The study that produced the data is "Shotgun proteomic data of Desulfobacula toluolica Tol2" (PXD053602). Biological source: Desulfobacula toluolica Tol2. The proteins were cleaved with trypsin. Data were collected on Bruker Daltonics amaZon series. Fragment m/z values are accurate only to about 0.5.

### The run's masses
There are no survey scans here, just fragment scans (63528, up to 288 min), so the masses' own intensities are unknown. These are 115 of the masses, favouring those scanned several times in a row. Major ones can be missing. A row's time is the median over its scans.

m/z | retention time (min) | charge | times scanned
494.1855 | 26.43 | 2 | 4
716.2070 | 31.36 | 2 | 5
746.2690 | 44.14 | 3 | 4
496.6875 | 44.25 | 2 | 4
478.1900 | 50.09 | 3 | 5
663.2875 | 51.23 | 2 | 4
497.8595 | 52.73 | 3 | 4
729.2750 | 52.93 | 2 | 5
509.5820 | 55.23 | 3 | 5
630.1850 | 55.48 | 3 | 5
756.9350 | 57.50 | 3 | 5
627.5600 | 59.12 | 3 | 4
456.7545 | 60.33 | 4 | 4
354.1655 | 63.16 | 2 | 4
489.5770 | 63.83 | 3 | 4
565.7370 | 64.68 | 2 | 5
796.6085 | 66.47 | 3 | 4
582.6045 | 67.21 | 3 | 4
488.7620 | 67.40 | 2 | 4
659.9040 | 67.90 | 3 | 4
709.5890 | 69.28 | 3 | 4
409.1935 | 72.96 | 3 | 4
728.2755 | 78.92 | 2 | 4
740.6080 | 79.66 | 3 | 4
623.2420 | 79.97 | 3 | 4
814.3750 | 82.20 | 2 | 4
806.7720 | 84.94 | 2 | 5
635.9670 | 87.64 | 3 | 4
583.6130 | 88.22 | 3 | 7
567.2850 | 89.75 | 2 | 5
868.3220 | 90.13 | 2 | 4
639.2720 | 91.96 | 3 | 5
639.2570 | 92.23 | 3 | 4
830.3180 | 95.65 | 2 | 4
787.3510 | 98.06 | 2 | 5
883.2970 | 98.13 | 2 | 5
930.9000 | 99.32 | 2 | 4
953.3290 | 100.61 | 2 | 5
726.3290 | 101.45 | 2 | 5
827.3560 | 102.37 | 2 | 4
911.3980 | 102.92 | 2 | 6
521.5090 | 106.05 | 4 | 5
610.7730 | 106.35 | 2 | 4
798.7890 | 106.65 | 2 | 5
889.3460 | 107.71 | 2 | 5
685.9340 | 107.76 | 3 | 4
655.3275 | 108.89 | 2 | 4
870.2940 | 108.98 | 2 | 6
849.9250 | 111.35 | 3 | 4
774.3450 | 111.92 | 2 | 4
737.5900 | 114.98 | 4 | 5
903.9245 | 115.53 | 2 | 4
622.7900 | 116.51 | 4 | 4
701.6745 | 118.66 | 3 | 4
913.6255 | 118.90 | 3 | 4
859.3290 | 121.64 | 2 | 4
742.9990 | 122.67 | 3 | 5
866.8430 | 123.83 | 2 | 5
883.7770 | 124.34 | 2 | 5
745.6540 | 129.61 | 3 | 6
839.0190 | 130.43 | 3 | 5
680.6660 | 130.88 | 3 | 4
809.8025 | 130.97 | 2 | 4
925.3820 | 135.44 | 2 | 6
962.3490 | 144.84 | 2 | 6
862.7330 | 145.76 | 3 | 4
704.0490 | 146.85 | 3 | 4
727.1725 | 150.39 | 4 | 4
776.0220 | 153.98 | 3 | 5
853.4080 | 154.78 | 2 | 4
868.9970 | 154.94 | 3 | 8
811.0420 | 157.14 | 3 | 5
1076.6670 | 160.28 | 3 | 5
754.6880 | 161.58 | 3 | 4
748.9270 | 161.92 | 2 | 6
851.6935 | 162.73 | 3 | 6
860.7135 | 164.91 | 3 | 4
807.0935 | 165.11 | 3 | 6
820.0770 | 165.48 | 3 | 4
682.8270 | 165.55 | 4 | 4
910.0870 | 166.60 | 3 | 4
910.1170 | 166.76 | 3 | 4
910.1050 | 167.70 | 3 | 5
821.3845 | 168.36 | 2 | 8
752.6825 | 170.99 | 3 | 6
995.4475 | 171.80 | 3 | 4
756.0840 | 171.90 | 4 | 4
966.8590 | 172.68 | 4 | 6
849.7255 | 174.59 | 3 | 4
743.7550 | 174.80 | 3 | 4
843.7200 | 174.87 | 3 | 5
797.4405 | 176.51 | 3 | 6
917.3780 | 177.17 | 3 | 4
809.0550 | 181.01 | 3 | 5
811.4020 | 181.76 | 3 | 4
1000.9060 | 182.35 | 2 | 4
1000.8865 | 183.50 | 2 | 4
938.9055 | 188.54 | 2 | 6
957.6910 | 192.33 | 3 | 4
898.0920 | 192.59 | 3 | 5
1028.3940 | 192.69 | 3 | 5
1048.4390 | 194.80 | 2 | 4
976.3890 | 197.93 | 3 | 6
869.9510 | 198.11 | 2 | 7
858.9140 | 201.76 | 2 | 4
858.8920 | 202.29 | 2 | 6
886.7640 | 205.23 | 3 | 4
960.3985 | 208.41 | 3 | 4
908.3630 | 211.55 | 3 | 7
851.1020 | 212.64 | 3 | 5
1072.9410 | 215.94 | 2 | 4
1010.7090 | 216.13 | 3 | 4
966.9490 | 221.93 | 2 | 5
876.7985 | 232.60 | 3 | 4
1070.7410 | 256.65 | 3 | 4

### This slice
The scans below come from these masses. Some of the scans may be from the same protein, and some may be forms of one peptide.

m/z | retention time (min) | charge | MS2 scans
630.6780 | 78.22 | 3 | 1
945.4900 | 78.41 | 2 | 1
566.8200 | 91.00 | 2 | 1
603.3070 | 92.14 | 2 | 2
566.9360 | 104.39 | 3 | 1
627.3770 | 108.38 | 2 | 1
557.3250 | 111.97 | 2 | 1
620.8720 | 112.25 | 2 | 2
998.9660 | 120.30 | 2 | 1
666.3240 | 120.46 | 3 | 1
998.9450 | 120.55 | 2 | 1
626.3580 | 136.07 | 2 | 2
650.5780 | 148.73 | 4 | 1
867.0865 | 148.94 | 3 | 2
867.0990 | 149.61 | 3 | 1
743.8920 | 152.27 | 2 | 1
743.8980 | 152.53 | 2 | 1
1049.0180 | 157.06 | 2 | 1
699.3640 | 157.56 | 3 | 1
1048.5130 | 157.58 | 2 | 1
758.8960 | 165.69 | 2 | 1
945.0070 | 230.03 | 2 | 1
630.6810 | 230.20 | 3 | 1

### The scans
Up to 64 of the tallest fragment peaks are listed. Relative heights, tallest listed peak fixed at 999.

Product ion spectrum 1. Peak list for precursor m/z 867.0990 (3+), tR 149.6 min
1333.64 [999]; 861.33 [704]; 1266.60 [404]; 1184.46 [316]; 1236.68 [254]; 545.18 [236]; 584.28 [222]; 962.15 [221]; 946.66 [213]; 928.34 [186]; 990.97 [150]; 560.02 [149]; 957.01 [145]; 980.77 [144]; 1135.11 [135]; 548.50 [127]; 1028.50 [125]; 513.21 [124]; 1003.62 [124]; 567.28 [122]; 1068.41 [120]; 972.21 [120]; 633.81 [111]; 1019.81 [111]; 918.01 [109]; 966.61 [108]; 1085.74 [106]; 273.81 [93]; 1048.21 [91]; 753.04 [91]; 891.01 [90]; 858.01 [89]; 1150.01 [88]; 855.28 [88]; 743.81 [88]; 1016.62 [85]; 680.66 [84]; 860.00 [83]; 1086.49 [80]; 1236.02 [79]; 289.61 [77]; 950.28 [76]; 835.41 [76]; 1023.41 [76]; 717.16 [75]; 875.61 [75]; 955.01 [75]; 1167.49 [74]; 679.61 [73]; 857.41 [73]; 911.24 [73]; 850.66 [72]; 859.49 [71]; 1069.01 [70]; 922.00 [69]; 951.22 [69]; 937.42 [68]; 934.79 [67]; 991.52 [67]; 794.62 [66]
Proposed peptide: KGDEDYAVAFAVPADAEGLIHVVGR (prob. 99%)
Peak assignments:
y13 1333.64
b12 1266.60
b23++ 1184.46
y12 1236.68
b5 545.18
b11++ 584.28
y19++ 946.66
b22++ 1135.11
y20++ 1028.50
y5 567.28
b12++ 633.81
y21++ or b21++ 1085.74
y22++ 1150.01
y24++ 1236.02
y14++ 717.16
b17++ 875.61
b11 1167.49
y18++ 911.24
y8 850.66
y19-H2O++ 937.42

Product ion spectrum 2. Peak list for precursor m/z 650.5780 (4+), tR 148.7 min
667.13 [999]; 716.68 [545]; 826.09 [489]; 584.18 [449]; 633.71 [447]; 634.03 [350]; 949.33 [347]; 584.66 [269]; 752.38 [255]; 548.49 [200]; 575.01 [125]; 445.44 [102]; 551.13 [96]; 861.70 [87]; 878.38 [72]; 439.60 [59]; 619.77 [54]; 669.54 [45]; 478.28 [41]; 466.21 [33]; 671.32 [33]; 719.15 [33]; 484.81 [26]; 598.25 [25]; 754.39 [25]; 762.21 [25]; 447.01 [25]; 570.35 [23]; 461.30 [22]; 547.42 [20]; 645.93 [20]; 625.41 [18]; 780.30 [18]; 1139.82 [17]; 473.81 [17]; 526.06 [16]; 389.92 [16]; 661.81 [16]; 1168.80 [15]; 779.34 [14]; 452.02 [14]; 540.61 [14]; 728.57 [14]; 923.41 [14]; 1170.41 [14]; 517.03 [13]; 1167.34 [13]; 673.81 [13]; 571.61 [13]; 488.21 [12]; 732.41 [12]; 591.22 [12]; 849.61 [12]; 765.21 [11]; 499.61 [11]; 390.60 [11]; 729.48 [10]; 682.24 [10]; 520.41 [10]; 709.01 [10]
The same neutral mass as scan 1, at another charge. Shared peaks include scan 1's b11++, b12++ and y14++.
Proposed peptide: KGDEDYAVAFAVPADAEGLIHVVGR (prob. 90%)
Peak assignments:
y13++ 667.13
y14++ 716.68
y16++ 826.09
b11++ 584.18
b12++ 633.71
b9 949.33
y15++ 752.38
b10++ 548.49
y17+++ 575.01
y13+++ 445.44
y16+++ 551.13
y17++ 861.70
b8 878.38
y14+++ 478.28
b7-NH3 762.21

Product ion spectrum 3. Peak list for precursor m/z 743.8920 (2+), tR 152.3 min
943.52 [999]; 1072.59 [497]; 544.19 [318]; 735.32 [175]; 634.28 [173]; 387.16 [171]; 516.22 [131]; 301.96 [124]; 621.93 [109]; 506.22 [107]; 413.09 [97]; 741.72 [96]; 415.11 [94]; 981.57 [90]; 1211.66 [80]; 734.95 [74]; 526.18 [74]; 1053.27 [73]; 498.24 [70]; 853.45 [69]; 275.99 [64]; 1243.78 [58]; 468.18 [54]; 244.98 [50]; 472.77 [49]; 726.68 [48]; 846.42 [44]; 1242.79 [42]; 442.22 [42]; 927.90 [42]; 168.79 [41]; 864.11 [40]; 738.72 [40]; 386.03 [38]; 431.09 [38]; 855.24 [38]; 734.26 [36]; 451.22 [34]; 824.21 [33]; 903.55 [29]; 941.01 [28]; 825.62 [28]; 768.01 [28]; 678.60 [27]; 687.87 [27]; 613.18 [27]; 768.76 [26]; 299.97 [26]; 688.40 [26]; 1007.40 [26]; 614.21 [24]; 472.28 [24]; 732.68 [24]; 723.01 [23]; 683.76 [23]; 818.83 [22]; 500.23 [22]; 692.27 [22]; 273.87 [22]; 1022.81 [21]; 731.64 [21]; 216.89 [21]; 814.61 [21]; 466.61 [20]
Proposed peptide: LMGIEPVLQMVTR (prob. 99%)
Peak assignments:
y8 943.52
y9 1072.59
b5 544.19
y5 634.28
a4 387.16
a5 516.22
b3 301.96
y11++ 621.93
y4 506.22
b4 415.11
b9 981.57
b11 1211.66
prec-H2O++ 734.95
b5-H2O 526.18
b8 853.45
y2 275.99
b2 244.98
y7 846.42
y8++ 472.28

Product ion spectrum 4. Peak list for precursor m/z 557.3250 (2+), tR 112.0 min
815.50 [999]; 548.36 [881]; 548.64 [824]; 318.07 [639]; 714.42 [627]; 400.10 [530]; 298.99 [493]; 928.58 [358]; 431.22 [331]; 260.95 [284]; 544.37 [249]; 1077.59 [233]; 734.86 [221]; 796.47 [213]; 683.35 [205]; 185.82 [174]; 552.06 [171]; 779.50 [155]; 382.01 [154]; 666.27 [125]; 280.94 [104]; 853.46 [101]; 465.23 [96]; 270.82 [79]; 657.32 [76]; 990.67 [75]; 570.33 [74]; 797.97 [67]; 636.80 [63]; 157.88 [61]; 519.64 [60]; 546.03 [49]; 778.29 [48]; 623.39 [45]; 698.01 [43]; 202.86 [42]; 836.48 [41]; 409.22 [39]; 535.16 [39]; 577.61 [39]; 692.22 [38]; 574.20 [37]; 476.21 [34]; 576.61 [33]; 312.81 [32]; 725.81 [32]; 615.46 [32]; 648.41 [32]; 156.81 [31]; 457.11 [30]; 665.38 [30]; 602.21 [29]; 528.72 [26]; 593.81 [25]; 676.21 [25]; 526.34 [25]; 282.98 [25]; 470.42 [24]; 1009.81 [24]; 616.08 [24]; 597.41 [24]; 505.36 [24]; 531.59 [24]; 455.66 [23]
Proposed peptide: NALTGLLLGGGK (prob. 99%)
Peak assignments:
y9 815.50
prec-H2O++ 548.36
y4 318.07
y8 714.42
b4 400.10
b3 298.99
y10 928.58
y5 431.22
y3 260.95
y6 544.37
b8 796.47
b7 683.35
b2 185.82
b6-H2O 552.06
b8-NH3 779.50
b4-H2O 382.01
b7-NH3 666.27
b3-H2O 280.94
b9 853.46
y10++ 465.23
y7 657.32
b6 570.33
b8-H2O 778.29
b9-NH3 836.48
b5 457.11
b7-H2O 665.38

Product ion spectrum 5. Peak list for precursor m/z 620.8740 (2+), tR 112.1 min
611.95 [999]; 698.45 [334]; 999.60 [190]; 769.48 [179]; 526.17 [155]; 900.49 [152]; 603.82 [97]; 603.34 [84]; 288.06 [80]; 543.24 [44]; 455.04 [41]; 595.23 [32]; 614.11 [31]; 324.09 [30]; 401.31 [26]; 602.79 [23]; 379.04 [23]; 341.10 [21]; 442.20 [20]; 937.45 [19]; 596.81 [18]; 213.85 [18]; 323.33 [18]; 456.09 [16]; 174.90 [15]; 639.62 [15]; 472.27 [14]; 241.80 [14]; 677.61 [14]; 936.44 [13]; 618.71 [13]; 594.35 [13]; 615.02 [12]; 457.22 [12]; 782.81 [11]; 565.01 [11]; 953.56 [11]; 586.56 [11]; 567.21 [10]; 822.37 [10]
Proposed peptide: QIVMASPLIIR (prob. 95%)
Peak assignments:
prec-H2O++ 611.95
y6 698.45
y9 999.60
y7 769.48
b5-NH3 526.17
y8 900.49
y2 288.06
b5 543.24
b3-NH3 324.09
y3 401.31
b3 341.10
b9 953.56

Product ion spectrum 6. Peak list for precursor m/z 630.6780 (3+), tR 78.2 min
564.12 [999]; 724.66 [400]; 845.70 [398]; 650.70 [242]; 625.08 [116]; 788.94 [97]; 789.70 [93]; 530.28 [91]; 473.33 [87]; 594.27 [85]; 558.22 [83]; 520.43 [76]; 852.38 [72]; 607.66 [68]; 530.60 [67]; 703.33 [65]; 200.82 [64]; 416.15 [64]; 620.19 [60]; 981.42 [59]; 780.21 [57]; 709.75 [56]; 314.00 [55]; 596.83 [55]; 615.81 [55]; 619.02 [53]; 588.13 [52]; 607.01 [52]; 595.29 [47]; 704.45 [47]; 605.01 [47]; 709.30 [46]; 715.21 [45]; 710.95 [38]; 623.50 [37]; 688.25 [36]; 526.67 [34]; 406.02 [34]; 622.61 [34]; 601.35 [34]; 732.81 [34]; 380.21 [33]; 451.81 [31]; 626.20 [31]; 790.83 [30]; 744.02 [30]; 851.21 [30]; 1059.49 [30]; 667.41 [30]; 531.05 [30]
Proposed peptide: AELEFLKVEKDDQVAR (prob. 99%)
Peak assignments:
y14+++ 564.12
y12++ 724.66
y14++ 845.70
y11++ 650.70
prec-H2O+++ 625.08
y13++ 788.94
y9++ or b9++ 530.28
y4 473.33
y10++ or b10++ 594.27
b3 314.00
y5 588.13
b12++ 709.30

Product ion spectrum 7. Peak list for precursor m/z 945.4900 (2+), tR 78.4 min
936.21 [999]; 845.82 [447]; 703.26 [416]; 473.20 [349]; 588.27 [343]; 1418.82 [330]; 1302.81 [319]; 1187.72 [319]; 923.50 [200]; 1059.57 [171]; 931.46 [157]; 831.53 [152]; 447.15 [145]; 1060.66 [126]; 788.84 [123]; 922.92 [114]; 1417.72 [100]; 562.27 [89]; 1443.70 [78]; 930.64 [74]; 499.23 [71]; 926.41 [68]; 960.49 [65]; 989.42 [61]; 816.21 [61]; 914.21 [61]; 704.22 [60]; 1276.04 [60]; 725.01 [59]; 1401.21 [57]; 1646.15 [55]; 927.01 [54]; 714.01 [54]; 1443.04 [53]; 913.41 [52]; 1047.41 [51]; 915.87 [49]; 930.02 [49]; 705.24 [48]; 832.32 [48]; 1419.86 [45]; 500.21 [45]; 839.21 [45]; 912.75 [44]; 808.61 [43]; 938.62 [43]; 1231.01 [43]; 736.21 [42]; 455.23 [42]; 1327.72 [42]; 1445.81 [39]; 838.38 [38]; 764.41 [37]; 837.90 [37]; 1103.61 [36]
The same neutral mass as scan 6, in a different charge state and at about the same time. Recurring here: that scan's y4, y5, y13++ and y14++.
Proposed peptide: AELEFLKVEKDDQVAR (prob. 99%)
Peak assignments:
prec-H2O++ 936.21
y14++ 845.82
y6 or b6 703.26
y4 473.20
y5 588.27
b11 1302.81
y10 or b10 1187.72
y9 or b9 1059.57
b7 or y7 831.53
y13++ 788.84
b12 1417.72
a5 562.27
b8 930.64
y8 960.49
b8-NH3 913.41
y4-H2O 455.23

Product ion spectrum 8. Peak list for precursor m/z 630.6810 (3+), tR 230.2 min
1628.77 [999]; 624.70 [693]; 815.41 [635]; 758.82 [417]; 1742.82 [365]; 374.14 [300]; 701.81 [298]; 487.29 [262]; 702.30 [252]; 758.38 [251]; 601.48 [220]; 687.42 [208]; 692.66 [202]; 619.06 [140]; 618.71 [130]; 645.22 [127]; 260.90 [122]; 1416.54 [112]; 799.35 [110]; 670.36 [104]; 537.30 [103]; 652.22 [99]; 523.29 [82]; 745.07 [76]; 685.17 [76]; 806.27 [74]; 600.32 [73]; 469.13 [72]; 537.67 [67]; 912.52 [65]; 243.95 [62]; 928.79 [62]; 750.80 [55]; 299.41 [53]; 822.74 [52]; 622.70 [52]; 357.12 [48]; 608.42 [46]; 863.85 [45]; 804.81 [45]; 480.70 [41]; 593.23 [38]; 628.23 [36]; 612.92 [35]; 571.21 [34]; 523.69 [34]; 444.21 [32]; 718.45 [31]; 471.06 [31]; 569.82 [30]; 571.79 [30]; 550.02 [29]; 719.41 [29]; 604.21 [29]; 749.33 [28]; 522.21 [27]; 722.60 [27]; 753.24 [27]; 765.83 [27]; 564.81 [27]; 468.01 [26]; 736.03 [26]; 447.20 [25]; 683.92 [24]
Proposed peptide: DKDLVFELLESLLLNK picked at isotope +1 (prob. 99%)
Peak assignments:
b14 1628.77
prec-H2O+++ 624.70
b14++ 815.41
b13++ 758.82
b15 1742.82
y3 374.14
b12++ 701.81
y4 487.29
b10++ 601.48
y6 687.42
b12-H2O++ 692.66
b11++ 645.22
y2 260.90
y7-NH3 799.35
y6-NH3 670.36
b9++ 537.30
y5 600.32
y4-H2O 469.13
y8-NH3 912.52
y3-NH3 357.12
b8++ 480.70
b5 571.21
a4 444.21
b6 718.45
b13-H2O++ 749.33
y13++ 765.83

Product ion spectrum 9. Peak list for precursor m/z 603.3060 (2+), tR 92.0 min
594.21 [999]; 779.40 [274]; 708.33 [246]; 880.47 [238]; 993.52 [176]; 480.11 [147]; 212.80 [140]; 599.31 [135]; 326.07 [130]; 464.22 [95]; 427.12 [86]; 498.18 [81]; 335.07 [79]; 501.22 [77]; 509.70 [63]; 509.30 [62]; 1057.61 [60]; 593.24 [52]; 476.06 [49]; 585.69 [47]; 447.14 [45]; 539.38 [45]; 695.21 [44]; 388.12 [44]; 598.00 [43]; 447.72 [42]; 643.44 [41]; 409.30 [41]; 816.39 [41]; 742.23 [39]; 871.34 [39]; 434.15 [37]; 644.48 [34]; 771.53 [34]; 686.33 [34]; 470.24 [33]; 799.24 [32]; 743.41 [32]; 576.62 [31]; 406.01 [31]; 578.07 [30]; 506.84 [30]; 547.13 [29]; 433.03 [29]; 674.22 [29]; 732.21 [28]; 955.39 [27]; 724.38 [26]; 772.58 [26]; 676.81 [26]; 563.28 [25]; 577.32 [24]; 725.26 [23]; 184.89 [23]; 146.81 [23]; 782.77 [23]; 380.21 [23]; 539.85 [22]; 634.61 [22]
Proposed peptide: PDLTAIMETSK (prob. 99%)
Peak assignments:
prec-H2O++ 594.21
y7 779.40
y6 708.33
y8 880.47
y9 993.52
b5-H2O 480.11
b3 326.07
y4 464.22
b4 427.12
b5 498.18
y3 335.07
b6-H2O 593.24
y4-NH3 447.14
b4-H2O 409.30
b7 742.23
b8 871.34
a5 470.24
b7-H2O 724.38

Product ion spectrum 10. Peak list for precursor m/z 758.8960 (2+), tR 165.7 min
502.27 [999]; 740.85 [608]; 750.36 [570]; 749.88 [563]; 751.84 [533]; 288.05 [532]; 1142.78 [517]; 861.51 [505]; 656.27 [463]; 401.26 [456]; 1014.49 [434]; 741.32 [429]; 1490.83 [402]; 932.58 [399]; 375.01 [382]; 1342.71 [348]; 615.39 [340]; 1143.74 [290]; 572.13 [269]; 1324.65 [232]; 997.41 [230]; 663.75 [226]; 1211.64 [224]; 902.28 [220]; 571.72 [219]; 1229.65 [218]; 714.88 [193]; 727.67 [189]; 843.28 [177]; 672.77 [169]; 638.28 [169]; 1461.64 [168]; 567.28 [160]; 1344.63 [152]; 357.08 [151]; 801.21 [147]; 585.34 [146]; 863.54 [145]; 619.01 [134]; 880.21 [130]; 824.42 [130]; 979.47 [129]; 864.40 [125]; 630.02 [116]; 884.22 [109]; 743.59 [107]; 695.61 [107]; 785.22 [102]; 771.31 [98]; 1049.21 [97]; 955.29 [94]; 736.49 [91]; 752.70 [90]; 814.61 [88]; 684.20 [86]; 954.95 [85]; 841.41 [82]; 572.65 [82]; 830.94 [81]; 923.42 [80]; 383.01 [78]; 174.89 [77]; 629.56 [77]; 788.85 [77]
Proposed peptide: ATSDPIADMLTIIR (prob. 99%)
Peak assignments:
y4 502.27
prec-H2O++ 750.36
y2 288.05
y10 1142.78
y7 861.51
b7 656.27
y3 401.26
y8 932.58
b4 375.01
b13 1342.71
y5 615.39
y10 13C 1143.74
y10++ 572.13
b13-H2O 1324.65
b10-H2O 997.41
b12-H2O 1211.64
b9 902.28
b12 1229.65
y12++ 672.77
b7-H2O 638.28
b6-H2O 567.28
y12 1344.63
b4-H2O 357.08
b6 585.34
b9-H2O 884.22
b8 771.31
y3-H2O 383.01
y1 174.89
y11++ 629.56

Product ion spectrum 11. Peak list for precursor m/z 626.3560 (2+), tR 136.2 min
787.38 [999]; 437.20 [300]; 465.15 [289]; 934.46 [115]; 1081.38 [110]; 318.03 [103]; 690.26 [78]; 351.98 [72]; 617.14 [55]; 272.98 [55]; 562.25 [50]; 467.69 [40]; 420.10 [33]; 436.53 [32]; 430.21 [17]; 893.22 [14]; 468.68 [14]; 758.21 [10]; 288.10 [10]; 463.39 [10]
Proposed peptide: LGFFPPYAALR (prob. 99%)
Peak assignments:
y7 787.38
a4 437.20
b4 465.15
y8 934.46
y9 1081.38
b3 318.03
y6 690.26
prec-H2O++ 617.14
b5 562.25
y8++ 467.69
y4 430.21
y2 288.10

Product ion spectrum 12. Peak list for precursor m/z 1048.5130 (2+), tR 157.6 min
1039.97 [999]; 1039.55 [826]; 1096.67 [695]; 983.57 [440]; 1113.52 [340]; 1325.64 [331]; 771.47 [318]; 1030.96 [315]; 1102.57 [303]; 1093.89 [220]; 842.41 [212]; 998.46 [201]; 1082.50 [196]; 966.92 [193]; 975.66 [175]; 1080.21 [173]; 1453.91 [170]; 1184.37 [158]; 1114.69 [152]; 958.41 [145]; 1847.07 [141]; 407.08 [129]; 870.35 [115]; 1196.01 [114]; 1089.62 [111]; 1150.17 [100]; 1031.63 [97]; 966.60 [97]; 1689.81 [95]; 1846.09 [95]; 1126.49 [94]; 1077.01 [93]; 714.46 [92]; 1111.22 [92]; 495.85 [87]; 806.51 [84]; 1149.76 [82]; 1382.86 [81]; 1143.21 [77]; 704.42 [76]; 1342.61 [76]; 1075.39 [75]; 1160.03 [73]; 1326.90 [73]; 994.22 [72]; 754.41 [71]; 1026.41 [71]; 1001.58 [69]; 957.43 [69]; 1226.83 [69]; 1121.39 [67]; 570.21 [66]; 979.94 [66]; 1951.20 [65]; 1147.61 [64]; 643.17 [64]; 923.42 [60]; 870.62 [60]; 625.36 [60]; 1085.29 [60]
Proposed peptide: HIGTSFAQGVDLVSNYFLK (prob. 99%)
Peak assignments:
prec-H2O++ 1039.55
y8 983.57
b11 1113.52
b13 1325.64
y6 771.47
b8 842.41
b10 998.46
b18++ 975.66
y13 1453.91
b11 13C 1114.69
y3 407.08
y7 870.35
y8-NH3 or b18-H2O++ 966.60
b16 1689.81
y17 1846.09
b7 714.46
y12 1382.86
y6-NH3 754.41
y4 570.21
y18++ 979.94
b6 643.17
y17++ 923.42
b6-H2O 625.36

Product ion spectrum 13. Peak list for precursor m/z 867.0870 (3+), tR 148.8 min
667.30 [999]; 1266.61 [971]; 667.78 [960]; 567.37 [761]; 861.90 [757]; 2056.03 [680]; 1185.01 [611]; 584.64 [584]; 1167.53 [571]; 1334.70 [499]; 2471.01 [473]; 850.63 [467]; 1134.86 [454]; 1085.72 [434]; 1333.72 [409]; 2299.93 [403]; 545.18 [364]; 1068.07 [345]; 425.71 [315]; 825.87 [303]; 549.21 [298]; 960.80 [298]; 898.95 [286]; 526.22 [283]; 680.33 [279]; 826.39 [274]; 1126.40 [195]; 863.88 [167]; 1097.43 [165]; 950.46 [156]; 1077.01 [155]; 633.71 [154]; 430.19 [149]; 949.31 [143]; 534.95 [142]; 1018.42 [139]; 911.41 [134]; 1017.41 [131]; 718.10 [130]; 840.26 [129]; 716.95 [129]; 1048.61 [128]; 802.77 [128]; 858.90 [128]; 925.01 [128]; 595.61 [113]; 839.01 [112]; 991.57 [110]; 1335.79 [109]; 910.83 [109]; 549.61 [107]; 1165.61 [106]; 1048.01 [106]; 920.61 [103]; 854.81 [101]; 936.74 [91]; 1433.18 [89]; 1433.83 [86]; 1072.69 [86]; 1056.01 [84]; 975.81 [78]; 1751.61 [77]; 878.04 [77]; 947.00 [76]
Same precursor as scan 1. The peaks in common include that scan's b12++, b22++, y5, y8, y13, y14++, y18++ and y19++.
Proposed peptide: KGDEDYAVAFAVPADAEGLIHVVGR (prob. 99%)
Peak assignments:
y13++ 667.30
b12 1266.61
y5 567.37
y17++ 861.90
b23++ 1185.01
b11++ 584.64
b11 1167.53
y8 850.63
b22++ 1134.86
y21++ or b21++ 1085.72
y13 1333.72
b5 545.18
y8++ 425.71
y16++ 825.87
b10++ or y5-H2O 549.21
b19++ 960.80
y6 or a6 680.33
b12++ 633.71
b4 or y4 430.19
b9 949.31
y18++ 911.41
b20++ 1017.41
b14++ 718.10
y14++ 716.95
y11 1165.61
y19++ 947.00

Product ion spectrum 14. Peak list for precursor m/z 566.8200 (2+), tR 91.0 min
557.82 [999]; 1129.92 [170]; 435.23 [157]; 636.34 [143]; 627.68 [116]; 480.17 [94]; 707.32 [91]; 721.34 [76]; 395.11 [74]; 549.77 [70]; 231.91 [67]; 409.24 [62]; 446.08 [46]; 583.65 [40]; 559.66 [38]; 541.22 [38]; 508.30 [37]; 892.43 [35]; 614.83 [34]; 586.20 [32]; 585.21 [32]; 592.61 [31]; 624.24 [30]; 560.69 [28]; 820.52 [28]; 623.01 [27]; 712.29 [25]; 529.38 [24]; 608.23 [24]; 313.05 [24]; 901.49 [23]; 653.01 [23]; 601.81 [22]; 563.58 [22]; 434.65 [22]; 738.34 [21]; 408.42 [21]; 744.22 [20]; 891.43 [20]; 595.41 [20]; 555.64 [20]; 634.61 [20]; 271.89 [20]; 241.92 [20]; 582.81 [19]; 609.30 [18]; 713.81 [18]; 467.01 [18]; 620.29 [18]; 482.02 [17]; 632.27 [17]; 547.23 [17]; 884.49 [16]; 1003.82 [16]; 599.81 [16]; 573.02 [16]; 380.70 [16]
Proposed peptide: QLALAQLYGR (prob. 99%)
Peak assignments:
prec-H2O++ 557.82
y5 636.34
b5-NH3 480.17
y6 707.32
b7-NH3 721.34
y3 395.11
y2 231.91
b4-NH3 409.24
y4 508.30
y7 820.52
b6-NH3 608.23
b3 313.05
b8 901.49
b7 738.34
b4-H2O 408.42
y8 891.43

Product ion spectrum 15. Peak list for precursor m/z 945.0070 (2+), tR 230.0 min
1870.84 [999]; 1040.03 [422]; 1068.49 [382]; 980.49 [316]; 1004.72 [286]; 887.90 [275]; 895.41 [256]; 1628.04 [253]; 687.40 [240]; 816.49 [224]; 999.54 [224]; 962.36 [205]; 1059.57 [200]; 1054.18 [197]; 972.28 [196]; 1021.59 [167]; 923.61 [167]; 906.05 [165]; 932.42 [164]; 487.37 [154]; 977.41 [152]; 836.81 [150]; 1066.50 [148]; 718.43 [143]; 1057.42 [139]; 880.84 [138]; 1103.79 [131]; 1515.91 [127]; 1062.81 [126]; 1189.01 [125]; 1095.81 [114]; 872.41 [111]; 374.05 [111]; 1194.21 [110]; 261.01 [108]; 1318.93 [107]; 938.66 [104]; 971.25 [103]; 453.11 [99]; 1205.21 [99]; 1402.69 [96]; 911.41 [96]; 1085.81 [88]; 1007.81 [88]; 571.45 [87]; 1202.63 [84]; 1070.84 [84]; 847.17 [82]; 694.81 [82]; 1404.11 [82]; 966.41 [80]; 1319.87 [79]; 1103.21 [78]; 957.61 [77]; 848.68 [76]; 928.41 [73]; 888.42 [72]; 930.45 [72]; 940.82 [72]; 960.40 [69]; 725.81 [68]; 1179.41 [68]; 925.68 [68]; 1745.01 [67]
Proposed peptide: DKDLVFELLESLLLNK (prob. 99%)
Peak assignments:
y15++ 887.90
y14-H2O 1628.04
y6 687.40
y7 816.49
y4 487.37
b6 718.43
b13 1515.91
y3 374.05
y2 261.01
y11 1318.93
b12 1402.69
b5 571.45
b10 1202.63
y11 13C 1319.87
b8 960.40

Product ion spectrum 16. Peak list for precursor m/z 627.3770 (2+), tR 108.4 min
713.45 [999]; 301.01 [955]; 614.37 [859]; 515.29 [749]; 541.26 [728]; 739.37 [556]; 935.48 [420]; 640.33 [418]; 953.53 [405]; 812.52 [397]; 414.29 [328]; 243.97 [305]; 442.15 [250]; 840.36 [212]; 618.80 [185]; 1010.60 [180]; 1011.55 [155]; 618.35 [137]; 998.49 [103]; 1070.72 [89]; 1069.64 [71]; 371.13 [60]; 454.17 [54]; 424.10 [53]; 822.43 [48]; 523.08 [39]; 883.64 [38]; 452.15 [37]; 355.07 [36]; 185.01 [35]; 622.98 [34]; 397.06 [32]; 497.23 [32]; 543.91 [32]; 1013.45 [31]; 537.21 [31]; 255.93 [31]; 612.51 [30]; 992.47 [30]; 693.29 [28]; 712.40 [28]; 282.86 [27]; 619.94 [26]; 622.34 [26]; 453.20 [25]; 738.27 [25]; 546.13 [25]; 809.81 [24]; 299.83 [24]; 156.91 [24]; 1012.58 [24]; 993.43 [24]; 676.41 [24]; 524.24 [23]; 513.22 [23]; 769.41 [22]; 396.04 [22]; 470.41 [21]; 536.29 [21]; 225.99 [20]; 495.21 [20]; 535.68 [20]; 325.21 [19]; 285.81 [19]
Proposed peptide: ALADAVVVTLGPK (prob. 99%)
Peak assignments:
y7 713.45
y3 301.01
y6 614.37
y5 515.29
b6 541.26
b8 739.37
b10-H2O 935.48
b7 640.33
b10 953.53
y8 812.52
y4 414.29
y2 243.97
b5 442.15
b9 840.36
b11 1010.60
prec-H2O++ 618.35
y10 998.49
y11 1069.64
b4 371.13
b5-H2O 424.10
b9-H2O 822.43
y9 883.64
b2 185.01
y5-H2O 497.23
b11-H2O 992.47
b7-H2O 622.34
b11-H2O 13C 993.43

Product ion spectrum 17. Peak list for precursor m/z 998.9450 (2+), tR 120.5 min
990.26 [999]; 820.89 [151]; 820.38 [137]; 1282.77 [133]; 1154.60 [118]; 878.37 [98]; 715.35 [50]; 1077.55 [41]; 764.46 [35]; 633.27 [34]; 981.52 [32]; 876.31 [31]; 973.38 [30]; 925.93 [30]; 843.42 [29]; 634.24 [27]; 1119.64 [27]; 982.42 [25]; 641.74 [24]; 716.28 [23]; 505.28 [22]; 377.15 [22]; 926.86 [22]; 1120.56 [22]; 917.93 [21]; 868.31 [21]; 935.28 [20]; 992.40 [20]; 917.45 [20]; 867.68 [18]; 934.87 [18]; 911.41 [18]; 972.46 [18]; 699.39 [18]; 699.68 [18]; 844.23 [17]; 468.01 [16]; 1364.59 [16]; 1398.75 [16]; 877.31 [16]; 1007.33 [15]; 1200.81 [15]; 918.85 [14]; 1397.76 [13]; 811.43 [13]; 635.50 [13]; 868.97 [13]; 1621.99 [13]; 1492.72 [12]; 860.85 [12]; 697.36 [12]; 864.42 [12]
Proposed peptide: EIDLEDKFENMGAQMVK (prob. 99%)
Peak assignments:
prec-H2O++ 990.26
y14++ 820.89
y11 1282.77
y10 1154.60
y8 878.37
b6 715.35
y7 764.46
y6 633.27
b15++ 876.31
b8-NH3 973.38
b7 843.42
b9 1119.64
y11++ 641.74
b6 13C 716.28
y4 505.28
y3 377.15
b9 13C 1120.56
b7 13C 844.23

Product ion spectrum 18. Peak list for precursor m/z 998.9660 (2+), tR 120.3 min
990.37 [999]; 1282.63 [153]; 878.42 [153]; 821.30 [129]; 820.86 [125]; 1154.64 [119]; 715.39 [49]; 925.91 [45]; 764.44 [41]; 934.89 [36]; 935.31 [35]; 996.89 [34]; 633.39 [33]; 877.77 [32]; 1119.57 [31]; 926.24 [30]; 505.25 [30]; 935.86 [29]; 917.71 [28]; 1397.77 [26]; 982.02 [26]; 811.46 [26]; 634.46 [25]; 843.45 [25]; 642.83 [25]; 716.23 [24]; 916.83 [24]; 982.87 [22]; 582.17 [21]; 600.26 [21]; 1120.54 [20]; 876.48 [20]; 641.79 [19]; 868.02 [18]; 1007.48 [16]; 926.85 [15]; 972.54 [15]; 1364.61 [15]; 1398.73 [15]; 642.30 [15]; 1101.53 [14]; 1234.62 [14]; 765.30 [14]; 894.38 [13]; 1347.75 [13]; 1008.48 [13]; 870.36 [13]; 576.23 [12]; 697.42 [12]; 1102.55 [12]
The same precursor as scan 17 and at about the same time. Shared peaks include scan 17's b9, y4, y6, y7, y8, y10, y11 and y14++.
Proposed peptide: EIDLEDKFENMGAQMVK (prob. 99%)
Peak assignments:
prec-H2O++ 990.37
y11 1282.63
y8 878.42
y14++ 820.86
y10 1154.64
b6 715.39
y7 764.44
y6 633.39
b9 1119.57
y4 505.25
y12 1397.77
b7 843.45
b6 13C 716.23
b5 600.26
b9 13C 1120.54
b8-H2O 972.54
b11 1364.61
y12 13C 1398.73
y7 13C 765.30

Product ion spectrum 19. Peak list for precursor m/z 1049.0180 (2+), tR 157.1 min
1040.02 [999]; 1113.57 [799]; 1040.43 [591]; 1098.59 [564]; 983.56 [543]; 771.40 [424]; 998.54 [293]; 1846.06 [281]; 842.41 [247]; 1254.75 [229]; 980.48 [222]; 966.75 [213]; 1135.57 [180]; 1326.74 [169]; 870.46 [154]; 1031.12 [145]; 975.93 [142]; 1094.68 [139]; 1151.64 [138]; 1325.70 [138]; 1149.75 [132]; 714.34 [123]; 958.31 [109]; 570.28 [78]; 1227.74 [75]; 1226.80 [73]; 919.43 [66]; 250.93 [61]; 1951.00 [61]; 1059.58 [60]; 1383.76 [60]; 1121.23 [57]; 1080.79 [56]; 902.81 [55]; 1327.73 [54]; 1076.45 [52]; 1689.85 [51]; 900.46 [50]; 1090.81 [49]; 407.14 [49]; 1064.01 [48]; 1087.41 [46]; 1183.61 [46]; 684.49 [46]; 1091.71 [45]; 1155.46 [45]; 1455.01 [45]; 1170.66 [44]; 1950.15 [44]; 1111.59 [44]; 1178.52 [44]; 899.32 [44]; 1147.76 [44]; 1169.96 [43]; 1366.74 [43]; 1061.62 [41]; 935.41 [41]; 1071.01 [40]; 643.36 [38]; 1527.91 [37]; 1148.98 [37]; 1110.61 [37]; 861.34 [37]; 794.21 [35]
Proposed peptide: HIGTSFAQGVDLVSNYFLK picked at isotope +1 (prob. 90%)
Peak assignments:
prec-H2O++ 1040.02
b11 1113.57
prec-NH3++ 1040.43
y9 1098.59
y8 983.56
y6 771.40
b10 998.54
y17 1846.06
b8 842.41
y11 1254.75
b10-H2O 980.48
y7 870.46
b18++ 975.93
b13 1325.70
b7 714.34
y4 570.28
b12 1226.80
b18 13C 1951.00
b16 1689.85
y3 407.14
y5 684.49
b18 1950.15
b9 899.32
b6 643.36

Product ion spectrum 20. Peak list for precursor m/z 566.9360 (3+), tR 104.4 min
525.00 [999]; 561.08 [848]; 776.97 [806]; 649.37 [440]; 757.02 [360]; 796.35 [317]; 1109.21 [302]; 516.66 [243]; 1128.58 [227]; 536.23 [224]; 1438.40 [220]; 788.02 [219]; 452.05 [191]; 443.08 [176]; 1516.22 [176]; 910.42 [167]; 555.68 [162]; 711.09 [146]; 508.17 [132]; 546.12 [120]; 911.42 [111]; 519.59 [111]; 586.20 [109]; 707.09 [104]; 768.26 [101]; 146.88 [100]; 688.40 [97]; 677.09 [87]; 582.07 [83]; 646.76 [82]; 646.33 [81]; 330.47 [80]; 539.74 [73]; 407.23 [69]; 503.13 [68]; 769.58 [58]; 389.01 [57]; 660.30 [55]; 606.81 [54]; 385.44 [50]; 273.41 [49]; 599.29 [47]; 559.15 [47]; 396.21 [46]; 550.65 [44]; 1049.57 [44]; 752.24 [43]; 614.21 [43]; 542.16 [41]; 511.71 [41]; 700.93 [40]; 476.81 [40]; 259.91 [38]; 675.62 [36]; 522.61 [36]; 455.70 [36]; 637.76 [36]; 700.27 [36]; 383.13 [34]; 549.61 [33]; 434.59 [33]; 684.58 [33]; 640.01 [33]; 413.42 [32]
Proposed peptide: HGTSYNQNFIEFLK picked at isotope +1 (prob. 98%)
Peak assignments:
b9++ 525.00
y5 649.37
y6 796.35
b9-NH3++ or b9-H2O++ 516.66
y4 536.23
b12 1438.40
b8++ 452.05
b8-NH3++ or b8-H2O++ 443.08
y7 910.42
b5 546.12
y7 13C 911.42
y8++ 519.59
y1 146.88
b10++ 582.07
b11++ 646.76
b6++ 330.47
y3 407.23
b6 660.30
y12++ 752.24
y7++ 455.70
b4 383.13

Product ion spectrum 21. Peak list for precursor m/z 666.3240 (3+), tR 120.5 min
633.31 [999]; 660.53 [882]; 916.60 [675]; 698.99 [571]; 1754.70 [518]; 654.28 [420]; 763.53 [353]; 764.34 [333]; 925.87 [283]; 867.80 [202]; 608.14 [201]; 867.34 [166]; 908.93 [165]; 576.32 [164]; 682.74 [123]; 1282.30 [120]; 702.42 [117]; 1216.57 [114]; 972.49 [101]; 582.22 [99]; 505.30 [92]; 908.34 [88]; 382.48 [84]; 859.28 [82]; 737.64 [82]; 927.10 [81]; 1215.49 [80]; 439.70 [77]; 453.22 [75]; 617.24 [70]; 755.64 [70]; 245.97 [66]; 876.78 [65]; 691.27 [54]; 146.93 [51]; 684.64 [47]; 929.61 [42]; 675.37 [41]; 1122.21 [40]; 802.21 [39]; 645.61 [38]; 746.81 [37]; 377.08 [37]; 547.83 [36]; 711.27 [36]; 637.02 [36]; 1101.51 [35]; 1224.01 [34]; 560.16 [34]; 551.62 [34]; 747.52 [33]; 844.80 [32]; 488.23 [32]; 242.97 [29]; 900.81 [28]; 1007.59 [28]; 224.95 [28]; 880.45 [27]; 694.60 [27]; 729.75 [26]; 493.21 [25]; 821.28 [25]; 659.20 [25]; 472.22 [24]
The same neutral mass as scan 17, in a different charge state and at about the same time. The peaks in common include scan 17's y3, y4 and y6.
Proposed peptide: EIDLEDKFENMGAQMVK (prob. 99%)
Peak assignments:
y6 633.31
prec-H2O+++ 660.53
y12++ 698.99
y15 1754.70
y13++ 763.53
b10-H2O++ 608.14
b15-H2O++ 867.34
y5 576.32
b11++ 682.74
b12-H2O++ 702.42
b10-NH3 1216.57
b8-H2O 972.49
b5-H2O 582.22
y4 505.30
y7++ 382.48
b10-H2O 1215.49
y8++ 439.70
b4-H2O 453.22
b10++ 617.24
b13++ 746.81
y3 377.08
b12++ 711.27
b9-H2O 1101.51
b9++ 560.16
y4-NH3 488.23
b2 242.97

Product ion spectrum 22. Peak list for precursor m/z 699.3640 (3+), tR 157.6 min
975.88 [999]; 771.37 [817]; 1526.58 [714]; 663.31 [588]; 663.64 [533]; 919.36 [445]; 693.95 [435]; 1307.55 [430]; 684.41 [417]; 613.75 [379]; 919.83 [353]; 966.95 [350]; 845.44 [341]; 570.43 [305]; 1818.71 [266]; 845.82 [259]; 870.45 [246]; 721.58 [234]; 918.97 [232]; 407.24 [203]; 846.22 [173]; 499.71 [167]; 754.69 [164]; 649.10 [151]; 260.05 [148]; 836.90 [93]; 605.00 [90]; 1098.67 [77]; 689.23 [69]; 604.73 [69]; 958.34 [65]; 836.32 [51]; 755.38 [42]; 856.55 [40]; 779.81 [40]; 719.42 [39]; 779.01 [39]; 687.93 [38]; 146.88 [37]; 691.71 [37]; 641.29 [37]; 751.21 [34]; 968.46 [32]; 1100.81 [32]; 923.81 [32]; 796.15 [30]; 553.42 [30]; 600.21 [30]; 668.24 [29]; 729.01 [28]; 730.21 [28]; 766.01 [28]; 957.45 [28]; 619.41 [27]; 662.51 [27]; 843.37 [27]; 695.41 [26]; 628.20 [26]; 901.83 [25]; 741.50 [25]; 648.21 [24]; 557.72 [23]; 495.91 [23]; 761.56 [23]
Same neutral mass as scan 12, in a different charge state and at about the same time. The peaks in common include scan 12's b18++, y3, y4, y6, y7 and y17++.
Proposed peptide: HIGTSFAQGVDLVSNYFLK (prob. 99%)
Peak assignments:
b18++ 975.88
y6 771.37
b15 1526.58
b13++ 663.31
b17++ 919.36
y5 684.41
b12++ 613.75
b18-H2O++ or b18-NH3++ 966.95
b16++ 845.44
y4 570.43
b17-H2O 1818.71
y7 870.45
y3 407.24
b10++ 499.71
y2 260.05
b16-NH3++ or b16-H2O++ 836.90
b12-H2O++ 605.00
y9 1098.67
y12++ 691.71
y17++ 923.81
y4-NH3 553.42
y11++ 628.20

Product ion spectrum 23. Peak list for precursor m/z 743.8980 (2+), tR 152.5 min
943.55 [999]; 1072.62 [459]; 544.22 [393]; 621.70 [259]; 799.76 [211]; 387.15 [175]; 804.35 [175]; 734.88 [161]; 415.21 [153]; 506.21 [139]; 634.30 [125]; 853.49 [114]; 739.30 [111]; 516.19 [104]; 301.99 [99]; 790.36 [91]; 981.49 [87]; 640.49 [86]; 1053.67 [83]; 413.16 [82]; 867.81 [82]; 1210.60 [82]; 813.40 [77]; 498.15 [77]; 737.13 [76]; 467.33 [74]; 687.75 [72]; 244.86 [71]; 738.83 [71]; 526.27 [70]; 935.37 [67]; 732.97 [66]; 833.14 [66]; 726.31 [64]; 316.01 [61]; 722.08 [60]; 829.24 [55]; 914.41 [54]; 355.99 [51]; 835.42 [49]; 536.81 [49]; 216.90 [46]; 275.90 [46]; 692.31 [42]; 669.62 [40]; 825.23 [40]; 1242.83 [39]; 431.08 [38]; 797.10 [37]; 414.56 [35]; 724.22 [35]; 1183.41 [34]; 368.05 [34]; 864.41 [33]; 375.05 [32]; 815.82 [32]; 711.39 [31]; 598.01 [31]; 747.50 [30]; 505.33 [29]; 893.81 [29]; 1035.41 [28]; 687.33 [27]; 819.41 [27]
The same precursor as scan 3 and at about the same time. Shared peaks include that scan's b5, b8, b9, y4, y5, y8, y9 and y11++.
Proposed peptide: LMGIEPVLQMVTR (prob. 99%)
Peak assignments:
y8 943.55
y9 1072.62
b5 544.22
y11++ 621.70
a4 387.15
prec-H2O++ 734.88
b4 415.21
y4 506.21
y5 634.30
b8 853.49
a5 516.19
b3 301.99
b9 981.49
b5-H2O 526.27
b8-H2O 835.42
y9++ 536.81
y6 747.50
y12++ 687.33

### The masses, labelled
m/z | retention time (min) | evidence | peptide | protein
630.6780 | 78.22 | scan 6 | AELEFLKVEKDDQVAR | Enoyl-CoA hydratase/isomerase related to dienoyl-CoA hydratase (K0NPB9)
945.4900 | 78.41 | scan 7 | AELEFLKVEKDDQVAR | Enoyl-CoA hydratase/isomerase related to dienoyl-CoA hydratase (K0NPB9)
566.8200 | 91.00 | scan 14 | QLALAQLYGR | livJ2
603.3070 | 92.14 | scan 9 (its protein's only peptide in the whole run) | PDLTAIMETSK | ppiA (rests on one peptide)
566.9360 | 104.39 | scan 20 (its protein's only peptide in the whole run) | HGTSYNQNFIEFLK picked at isotope +1 | hpaB (rests on one peptide)
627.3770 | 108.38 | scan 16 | ALADAVVVTLGPK | groL
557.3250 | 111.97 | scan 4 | NALTGLLLGGGK | gdhB
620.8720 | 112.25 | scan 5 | QIVMASPLIIR | Enoyl-CoA hydratase/isomerase related to dienoyl-CoA hydratase (K0NPB9)
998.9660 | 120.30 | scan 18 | EIDLEDKFENMGAQMVK | groL
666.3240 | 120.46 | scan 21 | EIDLEDKFENMGAQMVK | groL
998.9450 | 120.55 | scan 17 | EIDLEDKFENMGAQMVK | groL
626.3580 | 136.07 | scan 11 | LGFFPPYAALR | Enoyl-CoA hydratase/isomerase related to dienoyl-CoA hydratase (K0NPB9)
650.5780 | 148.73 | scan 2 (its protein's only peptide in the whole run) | KGDEDYAVAFAVPADAEGLIHVVGR | hpaB (rests on one peptide)
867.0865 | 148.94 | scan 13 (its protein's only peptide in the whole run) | KGDEDYAVAFAVPADAEGLIHVVGR | hpaB (rests on one peptide)
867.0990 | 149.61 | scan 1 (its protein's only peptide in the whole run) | KGDEDYAVAFAVPADAEGLIHVVGR | hpaB (rests on one peptide)
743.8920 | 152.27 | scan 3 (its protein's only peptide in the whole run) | LMGIEPVLQMVTR | metF6 (rests on one peptide)
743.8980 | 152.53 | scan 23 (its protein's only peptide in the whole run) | LMGIEPVLQMVTR | metF6 (rests on one peptide)
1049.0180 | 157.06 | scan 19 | HIGTSFAQGVDLVSNYFLK picked at isotope +1 | Enoyl-CoA hydratase/isomerase related to dienoyl-CoA hydratase (K0NPB9)
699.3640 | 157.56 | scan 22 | HIGTSFAQGVDLVSNYFLK | Enoyl-CoA hydratase/isomerase related to dienoyl-CoA hydratase (K0NPB9)
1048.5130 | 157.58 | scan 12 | HIGTSFAQGVDLVSNYFLK | Enoyl-CoA hydratase/isomerase related to dienoyl-CoA hydratase (K0NPB9)
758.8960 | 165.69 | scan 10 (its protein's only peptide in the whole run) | ATSDPIADMLTIIR | rpsH (rests on one peptide)
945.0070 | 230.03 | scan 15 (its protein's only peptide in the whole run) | DKDLVFELLESLLLNK | ferredoxin:thioredoxin reductase (K0NG31) (rests on one peptide)
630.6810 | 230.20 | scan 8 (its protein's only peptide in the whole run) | DKDLVFELLESLLLNK picked at isotope +1 | ferredoxin:thioredoxin reductase (K0NG31) (rests on one peptide)

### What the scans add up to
- Scans 1, 2, 13 and 20: 2 peptides of HpaB: predicted 4-hydroxyphenylacetate 3-hydroxylase (hpaB, K0NI12). These scans cover residues 124-137 and 209-233 of its 478 residues.
- Scans 5, 6, 7, 11, 12, 19 and 22: 4 peptides of Enoyl-CoA hydratase/isomerase related to dienoyl-CoA hydratase (TOL2_C38220, K0NPB9). These scans cover residues 2-17, 133-143, 193-203 and 212-230 of its 256 residues.
- Scans 16, 17, 18 and 21: 2 peptides of Chaperonin GroEL (groL, K0NLE7). These scans cover residues 21-33 and 58-74 of its 550 residues.